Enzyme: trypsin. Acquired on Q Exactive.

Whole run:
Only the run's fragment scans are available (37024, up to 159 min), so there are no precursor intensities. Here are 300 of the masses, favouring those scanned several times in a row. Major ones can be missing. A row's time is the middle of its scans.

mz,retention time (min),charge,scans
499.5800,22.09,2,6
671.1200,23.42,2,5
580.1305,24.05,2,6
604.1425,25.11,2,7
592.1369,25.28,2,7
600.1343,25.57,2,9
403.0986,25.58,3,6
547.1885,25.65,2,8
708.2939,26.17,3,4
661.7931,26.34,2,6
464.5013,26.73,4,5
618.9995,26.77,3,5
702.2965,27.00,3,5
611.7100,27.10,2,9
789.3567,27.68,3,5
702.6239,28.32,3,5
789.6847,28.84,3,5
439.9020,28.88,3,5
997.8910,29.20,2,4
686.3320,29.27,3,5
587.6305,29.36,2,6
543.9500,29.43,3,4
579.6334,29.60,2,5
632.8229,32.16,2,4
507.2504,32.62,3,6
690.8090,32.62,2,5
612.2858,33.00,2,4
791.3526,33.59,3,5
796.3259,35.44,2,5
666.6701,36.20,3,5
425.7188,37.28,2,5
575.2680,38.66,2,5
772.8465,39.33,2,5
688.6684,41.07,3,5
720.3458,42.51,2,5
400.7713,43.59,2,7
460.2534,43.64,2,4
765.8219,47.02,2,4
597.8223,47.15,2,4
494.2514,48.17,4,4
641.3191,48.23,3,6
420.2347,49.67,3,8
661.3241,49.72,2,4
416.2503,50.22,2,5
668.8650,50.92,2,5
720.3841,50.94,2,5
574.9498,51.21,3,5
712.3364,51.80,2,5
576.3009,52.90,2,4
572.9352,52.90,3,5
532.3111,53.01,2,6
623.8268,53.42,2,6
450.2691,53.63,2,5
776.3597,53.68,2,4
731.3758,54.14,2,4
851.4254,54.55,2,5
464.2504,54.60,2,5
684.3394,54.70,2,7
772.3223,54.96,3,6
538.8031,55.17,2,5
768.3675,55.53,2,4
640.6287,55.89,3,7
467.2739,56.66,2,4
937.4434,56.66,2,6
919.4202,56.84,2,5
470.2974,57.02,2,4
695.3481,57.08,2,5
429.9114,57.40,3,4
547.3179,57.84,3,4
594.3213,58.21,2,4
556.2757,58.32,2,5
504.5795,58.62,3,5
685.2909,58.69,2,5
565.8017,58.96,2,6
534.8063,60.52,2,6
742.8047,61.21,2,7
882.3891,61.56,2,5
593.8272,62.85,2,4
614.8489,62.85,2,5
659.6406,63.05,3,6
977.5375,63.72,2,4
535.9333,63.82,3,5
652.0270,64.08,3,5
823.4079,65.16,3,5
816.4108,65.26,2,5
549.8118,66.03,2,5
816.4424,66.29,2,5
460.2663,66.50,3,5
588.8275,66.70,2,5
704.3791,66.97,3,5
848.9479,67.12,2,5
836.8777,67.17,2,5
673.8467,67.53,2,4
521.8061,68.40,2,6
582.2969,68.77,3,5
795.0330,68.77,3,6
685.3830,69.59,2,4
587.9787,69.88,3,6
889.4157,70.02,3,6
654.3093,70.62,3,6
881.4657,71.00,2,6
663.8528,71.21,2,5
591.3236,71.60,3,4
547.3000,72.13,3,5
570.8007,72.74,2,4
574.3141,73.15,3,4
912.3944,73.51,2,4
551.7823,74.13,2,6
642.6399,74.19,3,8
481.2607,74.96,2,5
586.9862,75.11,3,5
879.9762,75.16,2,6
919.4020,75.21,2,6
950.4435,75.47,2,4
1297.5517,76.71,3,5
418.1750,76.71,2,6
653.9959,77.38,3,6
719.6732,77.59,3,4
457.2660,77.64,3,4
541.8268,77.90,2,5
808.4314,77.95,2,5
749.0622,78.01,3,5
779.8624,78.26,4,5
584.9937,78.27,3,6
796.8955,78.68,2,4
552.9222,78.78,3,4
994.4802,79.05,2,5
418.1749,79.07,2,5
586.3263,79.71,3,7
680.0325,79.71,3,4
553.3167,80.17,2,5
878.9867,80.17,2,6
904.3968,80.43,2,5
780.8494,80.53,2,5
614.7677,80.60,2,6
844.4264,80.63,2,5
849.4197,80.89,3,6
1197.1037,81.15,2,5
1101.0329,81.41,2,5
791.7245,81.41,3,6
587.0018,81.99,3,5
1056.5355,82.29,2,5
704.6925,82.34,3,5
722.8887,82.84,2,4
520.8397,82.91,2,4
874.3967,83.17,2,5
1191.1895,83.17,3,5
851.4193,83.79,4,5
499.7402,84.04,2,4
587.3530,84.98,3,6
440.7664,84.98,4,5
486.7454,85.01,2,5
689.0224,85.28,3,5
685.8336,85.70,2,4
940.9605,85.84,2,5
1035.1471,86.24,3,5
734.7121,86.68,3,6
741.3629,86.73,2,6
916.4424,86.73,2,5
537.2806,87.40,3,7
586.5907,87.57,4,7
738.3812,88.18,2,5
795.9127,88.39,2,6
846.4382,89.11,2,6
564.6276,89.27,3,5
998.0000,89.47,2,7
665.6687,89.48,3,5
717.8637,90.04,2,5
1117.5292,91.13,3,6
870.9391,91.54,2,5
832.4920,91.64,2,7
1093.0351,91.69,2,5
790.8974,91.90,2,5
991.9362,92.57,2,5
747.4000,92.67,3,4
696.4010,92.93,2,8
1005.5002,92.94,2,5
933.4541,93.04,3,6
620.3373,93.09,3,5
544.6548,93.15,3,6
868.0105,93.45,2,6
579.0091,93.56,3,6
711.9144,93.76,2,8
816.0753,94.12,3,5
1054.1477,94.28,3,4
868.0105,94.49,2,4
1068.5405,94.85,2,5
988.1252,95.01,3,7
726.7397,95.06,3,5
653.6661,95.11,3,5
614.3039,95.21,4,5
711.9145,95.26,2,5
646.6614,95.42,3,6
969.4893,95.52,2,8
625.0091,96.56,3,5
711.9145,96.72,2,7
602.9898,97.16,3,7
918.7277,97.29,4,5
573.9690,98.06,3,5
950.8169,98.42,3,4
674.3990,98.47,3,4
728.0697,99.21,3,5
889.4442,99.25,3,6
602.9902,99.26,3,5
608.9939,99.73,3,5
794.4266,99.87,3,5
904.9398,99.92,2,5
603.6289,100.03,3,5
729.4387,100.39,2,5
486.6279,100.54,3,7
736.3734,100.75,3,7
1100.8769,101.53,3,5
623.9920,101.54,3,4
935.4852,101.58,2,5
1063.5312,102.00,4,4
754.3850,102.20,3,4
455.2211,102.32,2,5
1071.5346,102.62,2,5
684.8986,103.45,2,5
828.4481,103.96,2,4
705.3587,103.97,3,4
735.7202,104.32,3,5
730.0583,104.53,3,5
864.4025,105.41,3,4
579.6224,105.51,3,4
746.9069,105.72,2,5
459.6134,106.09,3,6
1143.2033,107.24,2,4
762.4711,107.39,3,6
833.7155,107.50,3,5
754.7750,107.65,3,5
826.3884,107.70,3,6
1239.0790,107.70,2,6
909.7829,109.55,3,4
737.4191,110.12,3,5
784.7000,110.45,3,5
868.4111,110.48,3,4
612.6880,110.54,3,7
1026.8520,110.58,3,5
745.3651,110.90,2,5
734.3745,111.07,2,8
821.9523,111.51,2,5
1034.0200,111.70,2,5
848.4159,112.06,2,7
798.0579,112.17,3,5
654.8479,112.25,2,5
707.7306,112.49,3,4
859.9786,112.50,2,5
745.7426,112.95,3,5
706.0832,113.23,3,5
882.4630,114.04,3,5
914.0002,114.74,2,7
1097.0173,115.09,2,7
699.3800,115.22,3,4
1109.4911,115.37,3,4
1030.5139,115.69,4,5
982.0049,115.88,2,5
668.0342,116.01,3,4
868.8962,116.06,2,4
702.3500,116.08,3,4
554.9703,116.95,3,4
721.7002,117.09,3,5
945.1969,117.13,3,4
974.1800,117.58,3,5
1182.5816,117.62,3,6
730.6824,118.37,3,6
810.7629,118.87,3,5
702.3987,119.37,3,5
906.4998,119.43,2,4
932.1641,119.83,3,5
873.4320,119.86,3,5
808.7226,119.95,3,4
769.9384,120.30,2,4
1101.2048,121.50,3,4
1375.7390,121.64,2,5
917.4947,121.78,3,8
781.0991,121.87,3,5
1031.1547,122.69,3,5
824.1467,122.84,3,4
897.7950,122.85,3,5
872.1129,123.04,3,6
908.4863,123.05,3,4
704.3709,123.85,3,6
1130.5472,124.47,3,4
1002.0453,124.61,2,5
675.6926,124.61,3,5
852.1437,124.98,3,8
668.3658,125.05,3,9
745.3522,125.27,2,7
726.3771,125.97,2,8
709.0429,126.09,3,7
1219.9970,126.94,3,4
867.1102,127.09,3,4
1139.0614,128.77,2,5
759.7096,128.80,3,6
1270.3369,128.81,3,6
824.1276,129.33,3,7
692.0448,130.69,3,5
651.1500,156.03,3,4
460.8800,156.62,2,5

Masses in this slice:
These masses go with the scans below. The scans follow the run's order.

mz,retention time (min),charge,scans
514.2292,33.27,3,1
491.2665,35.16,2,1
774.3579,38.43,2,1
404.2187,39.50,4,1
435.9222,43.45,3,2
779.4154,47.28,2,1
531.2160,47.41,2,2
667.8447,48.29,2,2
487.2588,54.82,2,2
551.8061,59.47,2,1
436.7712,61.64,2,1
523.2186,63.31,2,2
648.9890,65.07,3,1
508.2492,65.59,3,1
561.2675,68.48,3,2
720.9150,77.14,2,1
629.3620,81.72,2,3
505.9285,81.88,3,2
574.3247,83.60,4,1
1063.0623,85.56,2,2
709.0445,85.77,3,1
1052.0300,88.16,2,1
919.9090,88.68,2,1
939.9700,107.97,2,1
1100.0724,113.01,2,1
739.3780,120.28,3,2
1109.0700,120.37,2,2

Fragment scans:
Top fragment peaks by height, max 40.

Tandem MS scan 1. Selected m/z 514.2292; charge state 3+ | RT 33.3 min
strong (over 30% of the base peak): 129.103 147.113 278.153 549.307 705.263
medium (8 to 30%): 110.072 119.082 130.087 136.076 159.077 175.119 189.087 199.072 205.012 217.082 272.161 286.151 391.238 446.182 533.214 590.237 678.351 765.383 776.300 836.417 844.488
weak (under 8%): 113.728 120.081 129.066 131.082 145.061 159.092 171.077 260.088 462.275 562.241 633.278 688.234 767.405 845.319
Candidate sequences:
* REC(cam)SGDASESALMK (0.99)
Fragment annotation: 705.263 b6, 129.103 y1-H2O, 549.307 y5, 278.153 y2, 147.113 y1, 765.383 y7, 678.351 y6, 776.300 b7, 590.237 b5, 446.182 b3, 159.077 int(AS), 130.087 y1-NH3, 272.161 int(SAL), 533.214 b4, 391.238 y3, 199.072 int(SE-H2O), 286.151 b2, 217.082 int(SE), 189.087 int(SE-CO), 836.417 y8, 131.082 int(AS-CO), 562.241 a5, 845.319 b8-H2O, 145.061 int(SG), 260.088 int(SGD), 462.275 y4, 688.234 b6-NH3

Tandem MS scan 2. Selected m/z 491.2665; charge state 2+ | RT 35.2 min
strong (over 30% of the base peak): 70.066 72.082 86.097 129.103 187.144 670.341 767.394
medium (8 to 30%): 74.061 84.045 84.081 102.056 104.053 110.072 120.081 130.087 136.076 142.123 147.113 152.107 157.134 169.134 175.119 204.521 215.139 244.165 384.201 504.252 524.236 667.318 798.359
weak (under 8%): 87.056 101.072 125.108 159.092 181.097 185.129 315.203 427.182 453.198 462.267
Candidate sequences:
* LTPPEEAPK (0.99)
Fragment annotation: 70.066 imm P, 86.097 imm L/I, 670.341 y6, 187.144 a2, 767.394 y7, 129.103 y1-H2O, 524.236 int(PPEEA), 84.081 imm K-NH3, 215.139 b2, 384.201 y7 2+, 102.056 imm E, 84.045 imm E-H2O, 147.113 y1, 244.165 y2, 130.087 y1-NH3, 74.061 imm T, 453.198 int(PPEE), 315.203 y3, 427.182 int(PEEA)

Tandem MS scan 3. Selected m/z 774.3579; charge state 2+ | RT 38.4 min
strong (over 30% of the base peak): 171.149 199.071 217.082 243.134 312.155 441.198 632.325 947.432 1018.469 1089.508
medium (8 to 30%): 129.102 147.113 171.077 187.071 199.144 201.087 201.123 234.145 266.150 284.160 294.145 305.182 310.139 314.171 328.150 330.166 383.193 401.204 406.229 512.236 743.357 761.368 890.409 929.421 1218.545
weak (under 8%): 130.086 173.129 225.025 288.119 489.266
Candidate sequences:
* ESLEAAGEEPETASK (0.99)
Fragment annotation: 947.432 y9, 632.325 y6, 1018.469 y10, 312.155 b3-H2O, 1089.508 y11, 243.134 int(LE), 199.071 b2-H2O, 441.198 b4-H2O, 217.082 b2, 761.368 y7, 129.102 y1-H2O, 314.171 int(LEA), 406.229 y4, 147.113 y1, 743.357 y7-H2O, 330.166 b3, 512.236 b5-H2O, 201.087 int(EA), 201.123 int(SL), 234.145 y2, 305.182 y3, 310.139 int(PET-H2O), 328.150 int(PET), 890.409 y8, 1218.545 y12, 187.071 int(GE), 401.204 int(SLEA), 929.421 y9-H2O, 173.129 int(SL-CO), 130.086 y1-NH3

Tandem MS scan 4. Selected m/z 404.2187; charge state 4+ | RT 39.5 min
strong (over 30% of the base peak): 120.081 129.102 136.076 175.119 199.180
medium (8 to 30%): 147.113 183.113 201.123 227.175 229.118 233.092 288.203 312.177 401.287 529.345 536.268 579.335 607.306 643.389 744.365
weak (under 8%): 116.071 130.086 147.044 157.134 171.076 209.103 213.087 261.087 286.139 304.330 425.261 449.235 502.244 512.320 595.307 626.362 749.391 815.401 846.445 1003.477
Candidate sequences:
* LLLDGVSTAHASHHR (0.99)
Fragment annotation: 199.180 a2, 175.119 y1, 607.306 y5, 536.268 y4, 227.175 b2, 744.365 y6, 312.177 y2, 286.139 int(LDG), 1003.477 y9, 502.244 y9 2+, 449.235 y3, 815.401 y7

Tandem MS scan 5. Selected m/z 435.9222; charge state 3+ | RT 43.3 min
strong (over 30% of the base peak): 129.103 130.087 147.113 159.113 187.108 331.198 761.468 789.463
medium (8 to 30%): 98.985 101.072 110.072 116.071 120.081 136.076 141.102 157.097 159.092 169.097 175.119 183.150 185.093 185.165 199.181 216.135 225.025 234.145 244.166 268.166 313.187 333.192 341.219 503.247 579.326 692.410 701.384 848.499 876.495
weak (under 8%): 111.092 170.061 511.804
Candidate sequences:
* VSPPRVEPIPSK (0.90)
Fragment annotation: 331.198 y3, 159.113 a2, 129.103 y1-H2O, 147.113 y1, 187.108 b2, 130.087 y1-NH3, 234.145 y2, 169.097 b2-H2O, 185.093 int(SP), 157.097 y3-H2O 2+, 579.326 int(PPRVE), 313.187 y3-H2O, 692.410 int(PRVEPI), 216.135 y2-H2O, 511.804 y9 2+

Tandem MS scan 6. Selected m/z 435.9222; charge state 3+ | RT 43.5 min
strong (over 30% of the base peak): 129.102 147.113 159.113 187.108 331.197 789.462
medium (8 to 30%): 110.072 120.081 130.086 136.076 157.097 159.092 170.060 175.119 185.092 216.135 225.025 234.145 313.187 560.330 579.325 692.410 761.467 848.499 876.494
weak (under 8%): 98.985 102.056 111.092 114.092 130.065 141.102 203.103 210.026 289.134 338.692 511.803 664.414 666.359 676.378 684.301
Same precursor as scan 5 and at about the same time. Recurring here: that scan's b2, y1, y2, y3 and y9 2+.
Candidate sequences:
* VSPPRVEPIPSK (0.90)
Fragment annotation: 331.197 y3, 159.113 a2, 129.102 y1-H2O, 147.113 y1, 187.108 b2, 234.145 y2, 130.086 y1-NH3, 579.325 int(PPRVE), 185.092 int(SP), 313.187 y3-H2O, 157.097 y3-H2O 2+, 692.410 int(PRVEPI), 560.330 y10 2+, 216.135 y2-H2O, 511.803 y9 2+, 676.378 int(PPRVEP), 102.056 imm E

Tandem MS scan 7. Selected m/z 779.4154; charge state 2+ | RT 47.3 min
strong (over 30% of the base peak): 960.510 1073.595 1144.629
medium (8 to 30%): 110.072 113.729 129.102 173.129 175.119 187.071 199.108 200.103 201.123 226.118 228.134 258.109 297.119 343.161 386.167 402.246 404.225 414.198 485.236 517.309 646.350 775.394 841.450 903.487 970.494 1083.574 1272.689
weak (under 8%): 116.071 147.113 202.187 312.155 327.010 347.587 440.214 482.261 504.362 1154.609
Candidate sequences:
* ADVGAALGKEEIQTR (0.99)
Fragment annotation: 960.510 y8, 1073.595 y9, 1144.629 y10, 175.119 y1, 485.236 b6, 775.394 y6, 414.198 b5, 1272.689 y12, 646.350 y5, 517.309 y4, 187.071 b2, 343.161 b4, 200.103 int(GAA), 228.134 int(VGA), 903.487 y7, 404.225 y3, 1154.609 b12

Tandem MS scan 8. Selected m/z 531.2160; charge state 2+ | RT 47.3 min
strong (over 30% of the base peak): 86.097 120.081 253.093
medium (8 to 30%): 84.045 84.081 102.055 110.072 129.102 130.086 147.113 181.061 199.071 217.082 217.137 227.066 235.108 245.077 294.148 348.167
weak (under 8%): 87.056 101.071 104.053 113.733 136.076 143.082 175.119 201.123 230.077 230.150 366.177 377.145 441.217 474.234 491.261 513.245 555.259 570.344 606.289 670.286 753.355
Candidate sequences:
* EDFDNFM(ox)K (0.99)
Fragment annotation: 120.081 imm F, 129.102 y1-H2O, 102.055 a1, 147.113 y1, 84.081 imm K-NH3, 130.086 y1-NH3, 84.045 imm E-H2O, 227.066 b2-H2O, 217.082 a2, 294.148 y2, 245.077 b2, 670.286 y5, 606.289 y5-CH4SO, 230.150 y2-CH4SO, 104.053 imm M, 491.261 y4-CH4SO, 753.355 y6-CH4SO, 555.259 y4, 377.145 int(FDN), 230.077 int(DN), 441.217 y3, 87.056 imm N

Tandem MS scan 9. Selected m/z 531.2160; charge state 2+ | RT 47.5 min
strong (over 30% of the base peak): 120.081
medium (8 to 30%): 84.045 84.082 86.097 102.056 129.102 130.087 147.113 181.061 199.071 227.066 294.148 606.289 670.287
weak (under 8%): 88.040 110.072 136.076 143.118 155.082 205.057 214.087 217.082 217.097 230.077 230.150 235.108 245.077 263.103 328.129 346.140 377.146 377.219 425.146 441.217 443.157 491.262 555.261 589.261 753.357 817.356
Same precursor as scan 8 and at about the same time. The peaks in common include scan 8's b2, y1, y2, y3, y4 and y5.
Candidate sequences:
* EDFDNFM(ox)K (0.99)
Fragment annotation: 120.081 imm F, 129.102 y1-H2O, 147.113 y1, 84.045 imm E-H2O, 102.056 a1, 606.289 y5-CH4SO, 84.082 imm K-NH3, 227.066 b2-H2O, 294.148 y2, 670.287 y5, 130.087 y1-NH3, 441.217 y3, 491.262 y4-CH4SO, 555.261 y4, 245.077 b2, 217.082 a2, 235.108 int(DF-CO), 263.103 int(DF), 753.357 y6-CH4SO, 377.146 int(FDN), 230.150 y2-CH4SO, 377.219 y3-CH4SO, 88.040 imm D, 230.077 int(DN), 817.356 y6

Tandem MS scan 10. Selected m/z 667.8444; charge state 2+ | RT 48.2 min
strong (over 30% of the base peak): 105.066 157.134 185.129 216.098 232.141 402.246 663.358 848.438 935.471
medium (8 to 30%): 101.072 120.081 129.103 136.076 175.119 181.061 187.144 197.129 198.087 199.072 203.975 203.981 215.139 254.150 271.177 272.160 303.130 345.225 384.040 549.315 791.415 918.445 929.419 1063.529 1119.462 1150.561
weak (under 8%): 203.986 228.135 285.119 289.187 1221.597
Candidate sequences:
* LASQSGQNFGLGR (0.99)
Fragment annotation: 935.471 y9, 157.134 a2, 185.129 b2, 848.438 y8, 216.098 int(SQ), 402.246 y4, 232.141 y2, 663.358 y6, 101.072 imm Q, 1150.561 y11, 549.315 y5, 175.119 y1, 120.081 imm F, 1063.529 y10, 272.160 b3, 791.415 y7, 198.087 int(SQ-H2O), 303.130 int(SQS), 254.150 b3-H2O, 345.225 y3, 918.445 y9-NH3, 228.135 int(GLG), 285.119 int(SQS-H2O), 1221.597 y12

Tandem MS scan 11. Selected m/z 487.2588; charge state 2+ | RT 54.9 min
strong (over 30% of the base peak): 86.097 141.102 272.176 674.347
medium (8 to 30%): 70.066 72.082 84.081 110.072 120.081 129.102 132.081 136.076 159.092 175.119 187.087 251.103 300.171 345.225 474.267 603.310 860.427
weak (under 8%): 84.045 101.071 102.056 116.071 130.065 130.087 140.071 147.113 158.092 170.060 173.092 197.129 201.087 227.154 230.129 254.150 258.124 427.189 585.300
Candidate sequences:
* LWAEEGIR (0.99)
Fragment annotation: 86.097 imm L/I, 674.347 y6, 272.176 a2, 159.092 imm W, 300.171 b2, 175.119 y1, 603.310 y5, 860.427 y7, 474.267 y4, 345.225 y3, 84.045 imm E-H2O, 102.056 imm E, 158.092 y1-NH3, 201.087 int(AE), 258.124 int(WA), 173.092 int(AE-CO), 230.129 int(WA-CO), 585.300 y5-H2O

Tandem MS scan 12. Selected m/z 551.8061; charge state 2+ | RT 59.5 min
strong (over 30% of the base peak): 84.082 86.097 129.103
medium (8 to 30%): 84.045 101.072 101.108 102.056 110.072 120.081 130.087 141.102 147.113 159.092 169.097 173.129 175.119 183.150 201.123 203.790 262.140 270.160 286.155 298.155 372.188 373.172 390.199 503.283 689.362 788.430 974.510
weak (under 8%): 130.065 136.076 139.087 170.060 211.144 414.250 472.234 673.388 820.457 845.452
Candidate sequences:
* KWVWIQDK (0.99)
Fragment annotation: 84.082 imm K-NH3, 129.103 y1-H2O, 86.097 imm L/I, 147.113 y1, 159.092 imm W, 788.430 y6, 689.362 y5, 298.155 b2-NH3, 130.087 y1-NH3, 503.283 y4, 372.188 y3-H2O, 101.108 a1, 101.072 imm Q, 390.199 y3, 262.140 y2, 373.172 y3-NH3, 84.045 imm Q-NH3, 974.510 y7, 472.234 int(WVW), 414.250 b3

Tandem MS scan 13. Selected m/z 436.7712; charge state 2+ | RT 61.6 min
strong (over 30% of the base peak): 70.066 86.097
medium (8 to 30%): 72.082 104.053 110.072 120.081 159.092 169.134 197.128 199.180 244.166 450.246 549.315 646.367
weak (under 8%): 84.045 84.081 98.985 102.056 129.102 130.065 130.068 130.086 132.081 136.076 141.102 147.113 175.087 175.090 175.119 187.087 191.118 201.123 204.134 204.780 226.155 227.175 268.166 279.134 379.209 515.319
Candidate sequences:
* IIPVAFGR (0.80)
* something else (0.20)
Fragment annotation: 86.097 imm L/I, 70.066 imm P, 450.246 y4, 646.367 y6, 120.081 imm F, 169.134 int(PV-CO), 199.180 a2, 72.082 imm V, 549.315 y5, 197.128 int(PV), 227.175 b2, 268.166 int(PVA), 379.209 y3, 175.119 y1

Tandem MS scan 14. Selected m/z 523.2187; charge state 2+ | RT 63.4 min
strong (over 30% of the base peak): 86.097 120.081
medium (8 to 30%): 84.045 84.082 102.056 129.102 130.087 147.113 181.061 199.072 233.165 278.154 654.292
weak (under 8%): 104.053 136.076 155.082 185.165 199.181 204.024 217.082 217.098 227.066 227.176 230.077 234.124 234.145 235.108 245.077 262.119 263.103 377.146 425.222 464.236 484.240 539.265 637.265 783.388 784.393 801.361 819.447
Relative to scan 8, this peptide measures about 15.99 Da lighter. Shared peaks include scan 8's b2 and y1. Shifted by that mass: scan 8's y2 to 278.154, y3 to 425.222, y4 to 539.265, y5 to 654.292.
Candidate sequences:
* EDFDNFMK (0.99)
Fragment annotation: 120.081 imm F, 147.113 y1, 130.087 y1-NH3, 129.102 y1-H2O, 654.292 y5, 84.082 imm K-NH3, 278.154 y2, 84.045 imm E-H2O, 102.056 a1, 377.146 int(FDN), 539.265 y4, 227.066 b2-H2O, 230.077 int(DN), 425.222 y3, 217.082 a2, 104.053 imm M, 235.108 int(DF-CO), 801.361 y6, 263.103 int(DF), 245.077 b2, 262.119 int(NF), 637.265 y5-NH3, 234.124 int(NF-CO)

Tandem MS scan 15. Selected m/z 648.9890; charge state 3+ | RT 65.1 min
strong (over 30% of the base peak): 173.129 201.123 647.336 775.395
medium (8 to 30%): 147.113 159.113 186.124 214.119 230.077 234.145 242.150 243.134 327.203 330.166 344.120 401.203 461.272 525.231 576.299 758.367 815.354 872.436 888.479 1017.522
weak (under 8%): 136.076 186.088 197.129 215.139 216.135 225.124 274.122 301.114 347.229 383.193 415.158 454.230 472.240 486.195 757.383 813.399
Candidate sequences:
* SLEAANNDLEIQADNLSK (0.99)
Fragment annotation: 173.129 a2, 201.123 b2, 647.336 y6, 775.395 y7, 234.145 y2, 888.479 y8, 758.367 y7-NH3, 1017.522 y9, 576.299 y5, 461.272 y4, 147.113 y1, 242.150 int(IQ), 330.166 b3, 401.203 b4, 815.354 b8, 344.120 int(NND), 230.077 int(ND), 243.134 int(LE), 757.383 y7-H2O, 301.114 int(ADN), 472.240 b5, 415.158 int(ANND), 215.139 int(LE-CO), 347.229 y3, 186.088 int(AN), 454.230 b5-H2O, 383.193 b4-H2O, 216.135 y2-H2O, 225.124 int(LE-H2O)

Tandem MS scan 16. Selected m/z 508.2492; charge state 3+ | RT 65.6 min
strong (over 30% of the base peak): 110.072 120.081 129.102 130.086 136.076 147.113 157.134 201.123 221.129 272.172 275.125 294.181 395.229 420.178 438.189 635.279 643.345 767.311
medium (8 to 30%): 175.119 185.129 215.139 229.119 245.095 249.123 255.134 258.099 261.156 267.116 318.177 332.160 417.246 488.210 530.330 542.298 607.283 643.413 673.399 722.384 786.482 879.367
Candidate sequences:
* HHYVDDLTFTFK (0.99)
Fragment annotation: 120.081 imm F, 129.102 y1-H2O, 275.125 b2, 201.123 int(DL-CO), 136.076 imm Y, 420.178 b3-H2O, 110.072 imm H, 147.113 y1, 643.345 y5, 294.181 y2, 767.311 b6, 130.086 y1-NH3, 395.229 y3, 221.129 int(TF-CO), 438.189 b3, 249.123 int(TF), 229.119 int(DL), 542.298 y4, 215.139 int(LT)

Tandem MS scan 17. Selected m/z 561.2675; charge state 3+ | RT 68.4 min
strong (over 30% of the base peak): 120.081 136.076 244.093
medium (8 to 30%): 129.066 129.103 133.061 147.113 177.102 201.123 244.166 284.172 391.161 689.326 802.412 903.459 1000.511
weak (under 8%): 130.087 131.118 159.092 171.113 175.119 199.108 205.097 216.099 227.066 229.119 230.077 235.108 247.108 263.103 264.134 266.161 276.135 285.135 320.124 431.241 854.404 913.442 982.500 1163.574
Candidate sequences:
* AGFDQYPTLEQ(deam)FHK (0.98)
Fragment annotation: 120.081 imm F, 244.093 int(DQ), 136.076 imm Y, 1000.511 y8, 177.102 int(GF-CO), 147.113 y1, 129.066 b2, 129.103 y1-H2O, 284.172 y2, 802.412 y6, 903.459 y7, 391.161 b4, 689.326 y5, 205.097 int(GF), 982.500 y8-H2O, 263.103 int(FD), 266.161 y2-H2O, 171.113 int(PT-CO), 431.241 y3, 130.087 y1-NH3, 320.124 int(GFD), 199.108 int(PT), 285.135 int(FH), 1163.574 y9, 276.135 b3, 235.108 int(FD-CO), 216.099 int(DQ-CO)

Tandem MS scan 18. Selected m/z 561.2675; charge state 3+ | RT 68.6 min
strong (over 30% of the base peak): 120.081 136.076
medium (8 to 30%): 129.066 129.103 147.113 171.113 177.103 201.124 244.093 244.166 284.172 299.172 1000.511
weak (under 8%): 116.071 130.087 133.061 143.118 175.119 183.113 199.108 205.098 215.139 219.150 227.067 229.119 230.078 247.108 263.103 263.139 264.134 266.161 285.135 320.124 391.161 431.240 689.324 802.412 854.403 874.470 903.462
Same precursor as scan 17 and at about the same time. Recurring here: scan 17's b4, y1, y2, y3, y5, y6, y7 and y8.
Candidate sequences:
* AGFDQYPTLEQ(deam)FHK (0.95)
Fragment annotation: 120.081 imm F, 136.076 imm Y, 244.093 int(DQ), 1000.511 y8, 129.103 y1-H2O, 177.103 int(GF-CO), 147.113 y1, 171.113 int(PT-CO), 129.066 b2, 284.172 y2, 391.161 b4, 802.412 y6, 689.324 y5, 320.124 int(GFD), 263.103 int(FD), 130.087 y1-NH3, 903.462 y7, 431.240 y3, 205.098 int(GF), 199.108 int(PT), 266.161 y2-H2O, 285.135 int(FH), 215.139 int(TL)

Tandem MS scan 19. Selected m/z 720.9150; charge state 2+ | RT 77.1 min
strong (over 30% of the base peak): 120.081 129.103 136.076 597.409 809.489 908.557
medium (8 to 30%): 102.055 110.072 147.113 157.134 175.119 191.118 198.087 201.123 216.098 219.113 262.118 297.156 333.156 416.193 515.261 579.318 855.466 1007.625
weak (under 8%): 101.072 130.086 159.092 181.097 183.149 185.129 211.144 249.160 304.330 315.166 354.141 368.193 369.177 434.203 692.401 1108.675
Candidate sequences:
* FANTVVPDPIVIR (0.99)
Fragment annotation: 597.409 y5, 120.081 imm F, 809.489 y7, 908.557 y8, 191.118 a2, 175.119 y1, 416.193 b4-H2O, 515.261 b5-H2O, 219.113 b2, 333.156 b3, 198.087 int(NT-H2O), 1007.625 y9, 216.098 int(NT), 201.123 int(TV), 297.156 int(NTV-H2O), 183.149 int(PI-CO), 434.203 b4, 315.166 int(NTV), 211.144 int(PI), 1108.675 y10

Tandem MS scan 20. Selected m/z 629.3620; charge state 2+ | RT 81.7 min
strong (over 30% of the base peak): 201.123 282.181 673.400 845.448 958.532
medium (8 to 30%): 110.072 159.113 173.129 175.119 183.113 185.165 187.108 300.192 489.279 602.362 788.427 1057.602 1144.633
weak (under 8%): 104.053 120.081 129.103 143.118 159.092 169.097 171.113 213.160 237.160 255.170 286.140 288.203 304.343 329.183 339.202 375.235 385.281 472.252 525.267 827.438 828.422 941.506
Candidate sequences:
* ISVLGDALNSIR (0.99)
Fragment annotation: 845.448 y8, 282.181 b3-H2O, 958.532 y9, 673.400 y6, 201.123 b2, 300.192 b3, 185.165 int(VL-CO), 183.113 b2-H2O, 788.427 y7, 175.119 y1, 173.129 a2, 1057.602 y10, 1144.633 y11, 159.113 int(SV-CO), 187.108 int(SV), 489.279 y4, 602.362 y5, 213.160 int(VL), 171.113 int(LG), 375.235 y3, 169.097 int(SV-H2O), 286.140 int(LGD), 828.422 y8-NH3, 472.252 y4-NH3, 143.118 int(LG-CO), 288.203 y2, 827.438 y8-H2O, 941.506 y9-NH3

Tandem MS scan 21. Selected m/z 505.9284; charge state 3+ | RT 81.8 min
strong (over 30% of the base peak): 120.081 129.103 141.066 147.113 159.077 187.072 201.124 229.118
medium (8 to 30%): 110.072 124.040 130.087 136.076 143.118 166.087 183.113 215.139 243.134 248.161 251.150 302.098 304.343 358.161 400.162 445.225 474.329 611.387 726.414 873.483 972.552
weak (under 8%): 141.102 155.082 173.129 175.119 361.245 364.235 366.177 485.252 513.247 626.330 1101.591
Candidate sequences:
* GEDLEVFDHLLTK (0.99)
Fragment annotation: 159.077 a2, 201.124 int(DL-CO), 120.081 imm F, 187.072 b2, 229.118 int(DL), 129.103 y1-H2O, 147.113 y1, 873.483 y7, 110.072 imm H, 358.161 int(EDL), 130.087 y1-NH3, 248.161 y2, 243.134 int(LE), 302.098 b3, 611.387 y5, 726.414 y6, 972.552 y8, 215.139 int(LT), 474.329 y4, 251.150 int(HL), 400.162 int(FDH), 513.247 int(FDHL), 1101.591 y9, 361.245 y3, 366.177 int(DHL), 364.235 int(HLL)

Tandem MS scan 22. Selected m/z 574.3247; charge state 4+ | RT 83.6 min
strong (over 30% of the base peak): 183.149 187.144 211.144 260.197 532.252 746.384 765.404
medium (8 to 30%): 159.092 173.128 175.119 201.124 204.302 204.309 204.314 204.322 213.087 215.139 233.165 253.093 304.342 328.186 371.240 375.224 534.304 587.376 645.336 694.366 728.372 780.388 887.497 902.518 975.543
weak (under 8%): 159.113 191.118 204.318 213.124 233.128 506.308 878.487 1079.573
Candidate sequences:
* TIRYPDPLISVHDTVVLDIK (0.90)
Fragment annotation: 746.384 b6, 260.197 y2, 187.144 a2, 183.149 int(PL-CO), 532.252 int(RYPD), 211.144 int(PL), 215.139 b2, 173.128 int(IS-CO), 534.304 b4, 201.124 int(IS), 902.518 y8, 253.093 int(HD), 728.372 b6-H2O, 213.087 int(PD), 587.376 y5, 328.186 int(VLD), 371.240 b3, 375.224 y3, 506.308 a4

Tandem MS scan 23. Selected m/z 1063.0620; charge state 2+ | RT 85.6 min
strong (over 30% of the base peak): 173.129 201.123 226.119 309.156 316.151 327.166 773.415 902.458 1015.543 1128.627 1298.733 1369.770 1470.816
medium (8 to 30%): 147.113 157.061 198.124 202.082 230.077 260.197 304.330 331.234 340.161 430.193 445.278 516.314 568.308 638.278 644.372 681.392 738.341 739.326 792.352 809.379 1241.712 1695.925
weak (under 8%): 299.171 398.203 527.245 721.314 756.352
Candidate sequences:
* SLDNPQTAGLILEEQANALK (0.99)
Fragment annotation: 1298.733 y12, 1015.543 y9, 226.119 int(PQ), 173.129 a2, 1369.770 y13, 327.166 int(PQT), 201.123 b2, 1128.627 y10, 1470.816 y14, 902.458 y8, 309.156 int(PQT-H2O), 773.415 y7, 316.151 b3, 516.314 y5, 445.278 y4, 1695.925 y16, 331.234 y3, 644.372 y6, 230.077 int(DN), 638.278 b6-NH3, 260.197 y2, 147.113 y1, 202.082 int(DN-CO), 809.379 b8-H2O, 430.193 b4, 1241.712 y11, 340.161 int(NPQ), 739.326 b7-NH3, 738.341 b7-H2O, 568.308 int(PQTAGL), 198.124 int(PQ-CO), 527.245 b5, 398.203 int(PQTA), 299.171 int(NAL), 756.352 b7

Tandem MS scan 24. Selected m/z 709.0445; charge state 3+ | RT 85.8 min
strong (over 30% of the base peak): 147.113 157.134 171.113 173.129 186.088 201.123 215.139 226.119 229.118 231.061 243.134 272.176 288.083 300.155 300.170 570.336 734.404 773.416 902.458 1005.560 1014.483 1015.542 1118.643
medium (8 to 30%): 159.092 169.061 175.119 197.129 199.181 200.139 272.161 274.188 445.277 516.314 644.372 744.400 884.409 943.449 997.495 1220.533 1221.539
The same neutral mass as scan 23, in a different charge state and at about the same time. Shared peaks include that scan's b2, y1, y4, y5, y6, y7, y8 and y9.
Candidate sequences:
* SLDNPQTAGLILEEQANALK (0.99)
Fragment annotation: 201.123 b2, 173.129 a2, 902.458 y8, 1015.542 y9, 147.113 y1, 773.416 y7, 516.314 y5, 445.277 y4, 997.495 b10, 884.409 b9, 644.372 y6

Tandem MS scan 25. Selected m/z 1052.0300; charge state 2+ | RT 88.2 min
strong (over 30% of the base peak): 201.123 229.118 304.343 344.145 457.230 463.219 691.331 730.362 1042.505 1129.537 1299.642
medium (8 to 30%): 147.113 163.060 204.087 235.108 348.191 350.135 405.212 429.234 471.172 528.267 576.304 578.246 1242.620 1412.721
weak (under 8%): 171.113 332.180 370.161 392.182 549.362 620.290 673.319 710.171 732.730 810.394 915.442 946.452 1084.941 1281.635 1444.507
Candidate sequences: unidentified

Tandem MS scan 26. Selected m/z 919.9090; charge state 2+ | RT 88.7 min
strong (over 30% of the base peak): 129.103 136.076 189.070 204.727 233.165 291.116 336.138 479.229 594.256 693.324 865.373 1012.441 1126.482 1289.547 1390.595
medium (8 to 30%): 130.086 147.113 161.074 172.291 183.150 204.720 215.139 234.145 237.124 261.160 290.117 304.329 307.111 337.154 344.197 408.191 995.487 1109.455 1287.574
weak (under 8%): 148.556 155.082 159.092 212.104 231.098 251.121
Candidate sequences:
* GMFLTYNFGDVDAACSK (0.99)
Fragment annotation: 336.138 b3, 865.373 y9, 189.070 b2, 1012.441 y10, 136.076 imm Y, 479.229 y5, 1390.595 y13, 1289.547 y12, 1126.482 y11, 233.165 int(FL-CO), 129.103 y1-H2O, 594.256 y6, 693.324 y7, 337.154 y3, 408.191 y4, 261.160 int(FL), 215.139 int(LT), 234.145 y2, 147.113 y1, 161.074 a2, 1109.455 y11-NH3, 130.086 y1-NH3

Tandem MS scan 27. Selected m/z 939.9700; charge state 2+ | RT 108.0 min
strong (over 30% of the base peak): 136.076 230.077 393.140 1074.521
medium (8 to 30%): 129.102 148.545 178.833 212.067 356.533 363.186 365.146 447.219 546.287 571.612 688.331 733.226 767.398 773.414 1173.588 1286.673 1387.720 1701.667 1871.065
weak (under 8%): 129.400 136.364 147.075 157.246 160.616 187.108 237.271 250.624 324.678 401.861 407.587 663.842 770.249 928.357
Candidate sequences:
* DNYVTIVWDNIVEGNK (0.99)
Fragment annotation: 230.077 b2, 136.076 imm Y, 1074.521 y9, 393.140 b3, 1173.588 y10, 1387.720 y12, 688.331 b6-H2O, 447.219 y4, 1286.673 y11, 773.414 y7, 212.067 b2-H2O, 129.102 y1-H2O, 365.146 a3, 546.287 y5

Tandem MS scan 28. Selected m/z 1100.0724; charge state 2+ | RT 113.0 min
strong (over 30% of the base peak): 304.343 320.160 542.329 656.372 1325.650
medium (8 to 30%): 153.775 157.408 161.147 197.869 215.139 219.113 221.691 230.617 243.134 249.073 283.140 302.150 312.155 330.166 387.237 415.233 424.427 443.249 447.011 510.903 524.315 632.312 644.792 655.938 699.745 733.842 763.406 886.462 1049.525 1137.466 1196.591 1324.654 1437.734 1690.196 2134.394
Candidate sequences:
* FATLSELIQFYTENPGQLK (0.99)
Fragment annotation: 542.329 y5, 656.372 y6, 320.160 b3, 330.166 int(LSE), 1196.591 y10, 283.140 int(PGQ), 1324.654 y11, 312.155 int(LSE-H2O), 1437.734 y12, 219.113 b2, 1049.525 y9, 302.150 b3-H2O, 215.139 int(TL), 886.462 y8, 443.249 int(LSEL), 243.134 int(EL), 415.233 b4-H2O

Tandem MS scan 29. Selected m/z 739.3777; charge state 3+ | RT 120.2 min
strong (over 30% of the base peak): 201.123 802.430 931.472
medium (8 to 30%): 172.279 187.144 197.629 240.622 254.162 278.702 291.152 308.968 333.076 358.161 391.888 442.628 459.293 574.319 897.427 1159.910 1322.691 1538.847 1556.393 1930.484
Candidate sequences:
* LSVGLEDTEDLIEDLDQALK (0.90)
Fragment annotation: 931.472 y8, 201.123 b2, 802.430 y7, 459.293 y4, 574.319 y5, 358.161 int(LED)

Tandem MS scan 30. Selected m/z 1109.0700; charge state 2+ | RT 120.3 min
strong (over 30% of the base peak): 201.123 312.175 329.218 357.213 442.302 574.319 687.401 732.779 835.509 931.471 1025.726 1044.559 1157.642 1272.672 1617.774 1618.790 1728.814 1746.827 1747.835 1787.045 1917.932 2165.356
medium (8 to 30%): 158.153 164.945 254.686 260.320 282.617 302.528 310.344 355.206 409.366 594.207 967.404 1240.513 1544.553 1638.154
Candidate sequences:
* LSVGLEDTEDLIEDLDQALK selected as M+1 (0.99)
Fragment annotation: 931.471 y8, 574.319 y5, 1044.559 y9, 357.213 b4, 1747.835 y15 13C, 1272.672 y11, 1618.790 y14 13C, 201.123 b2, 329.218 a4, 1157.642 y10, 687.401 y6, 1617.774 y14, 1728.814 y15-H2O, 1746.827 y15

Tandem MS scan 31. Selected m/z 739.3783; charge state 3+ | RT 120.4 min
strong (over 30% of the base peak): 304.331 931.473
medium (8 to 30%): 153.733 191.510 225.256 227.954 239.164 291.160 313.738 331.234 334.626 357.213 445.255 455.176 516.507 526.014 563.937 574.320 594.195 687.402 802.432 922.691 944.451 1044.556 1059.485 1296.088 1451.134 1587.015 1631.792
Same precursor as scan 29 and at about the same time. The peaks in common include that scan's y5, y7 and y8.
Candidate sequences:
* LSVGLEDTEDLIEDLDQALK (0.90)
Fragment annotation: 931.473 y8, 1059.485 b10, 1044.556 y9, 802.432 y7, 574.320 y5, 687.402 y6, 944.451 b9, 331.234 y3, 357.213 b4

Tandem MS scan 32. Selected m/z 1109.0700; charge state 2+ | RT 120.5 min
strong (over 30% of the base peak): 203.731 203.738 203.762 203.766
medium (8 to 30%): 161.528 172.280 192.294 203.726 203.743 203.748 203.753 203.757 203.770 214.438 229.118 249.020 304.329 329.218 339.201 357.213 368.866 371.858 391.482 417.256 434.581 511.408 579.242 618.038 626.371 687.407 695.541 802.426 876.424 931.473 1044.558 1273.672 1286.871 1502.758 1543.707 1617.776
Candidate sequences:
* LSVGLEDTEDLIEDLDQALK selected as M+1 (0.90)
Fragment annotation: 357.213 b4, 1044.558 y9, 1502.758 y13, 1617.776 y14, 931.473 y8, 802.426 y7, 339.201 b4-H2O, 687.407 y6, 329.218 a4

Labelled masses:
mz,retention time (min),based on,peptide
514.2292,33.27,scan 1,REC(cam)SGDASESALMK
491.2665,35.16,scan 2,LTPPEEAPK
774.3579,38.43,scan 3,ESLEAAGEEPETASK
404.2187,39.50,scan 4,LLLDGVSTAHASHHR
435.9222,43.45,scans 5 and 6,VSPPRVEPIPSK
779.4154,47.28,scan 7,ADVGAALGKEEIQTR
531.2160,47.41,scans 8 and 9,EDFDNFM(ox)K
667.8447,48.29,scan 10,LASQSGQNFGLGR
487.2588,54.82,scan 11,LWAEEGIR
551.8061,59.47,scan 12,KWVWIQDK
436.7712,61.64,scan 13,IIPVAFGR (uncertain)
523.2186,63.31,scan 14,EDFDNFMK
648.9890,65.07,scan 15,SLEAANNDLEIQADNLSK
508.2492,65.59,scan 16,HHYVDDLTFTFK
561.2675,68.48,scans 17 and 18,AGFDQYPTLEQ(deam)FHK
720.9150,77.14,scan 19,FANTVVPDPIVIR
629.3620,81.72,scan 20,ISVLGDALNSIR
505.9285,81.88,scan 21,GEDLEVFDHLLTK
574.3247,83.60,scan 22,TIRYPDPLISVHDTVVLDIK
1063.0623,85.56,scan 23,SLDNPQTAGLILEEQANALK
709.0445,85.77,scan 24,SLDNPQTAGLILEEQANALK
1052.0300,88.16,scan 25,unlabelled
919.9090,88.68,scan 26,GMFLTYNFGDVDAACSK
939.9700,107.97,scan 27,DNYVTIVWDNIVEGNK
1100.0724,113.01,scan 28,FATLSELIQFYTENPGQLK
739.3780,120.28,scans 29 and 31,LSVGLEDTEDLIEDLDQALK
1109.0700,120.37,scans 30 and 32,LSVGLEDTEDLIEDLDQALK selected as M+1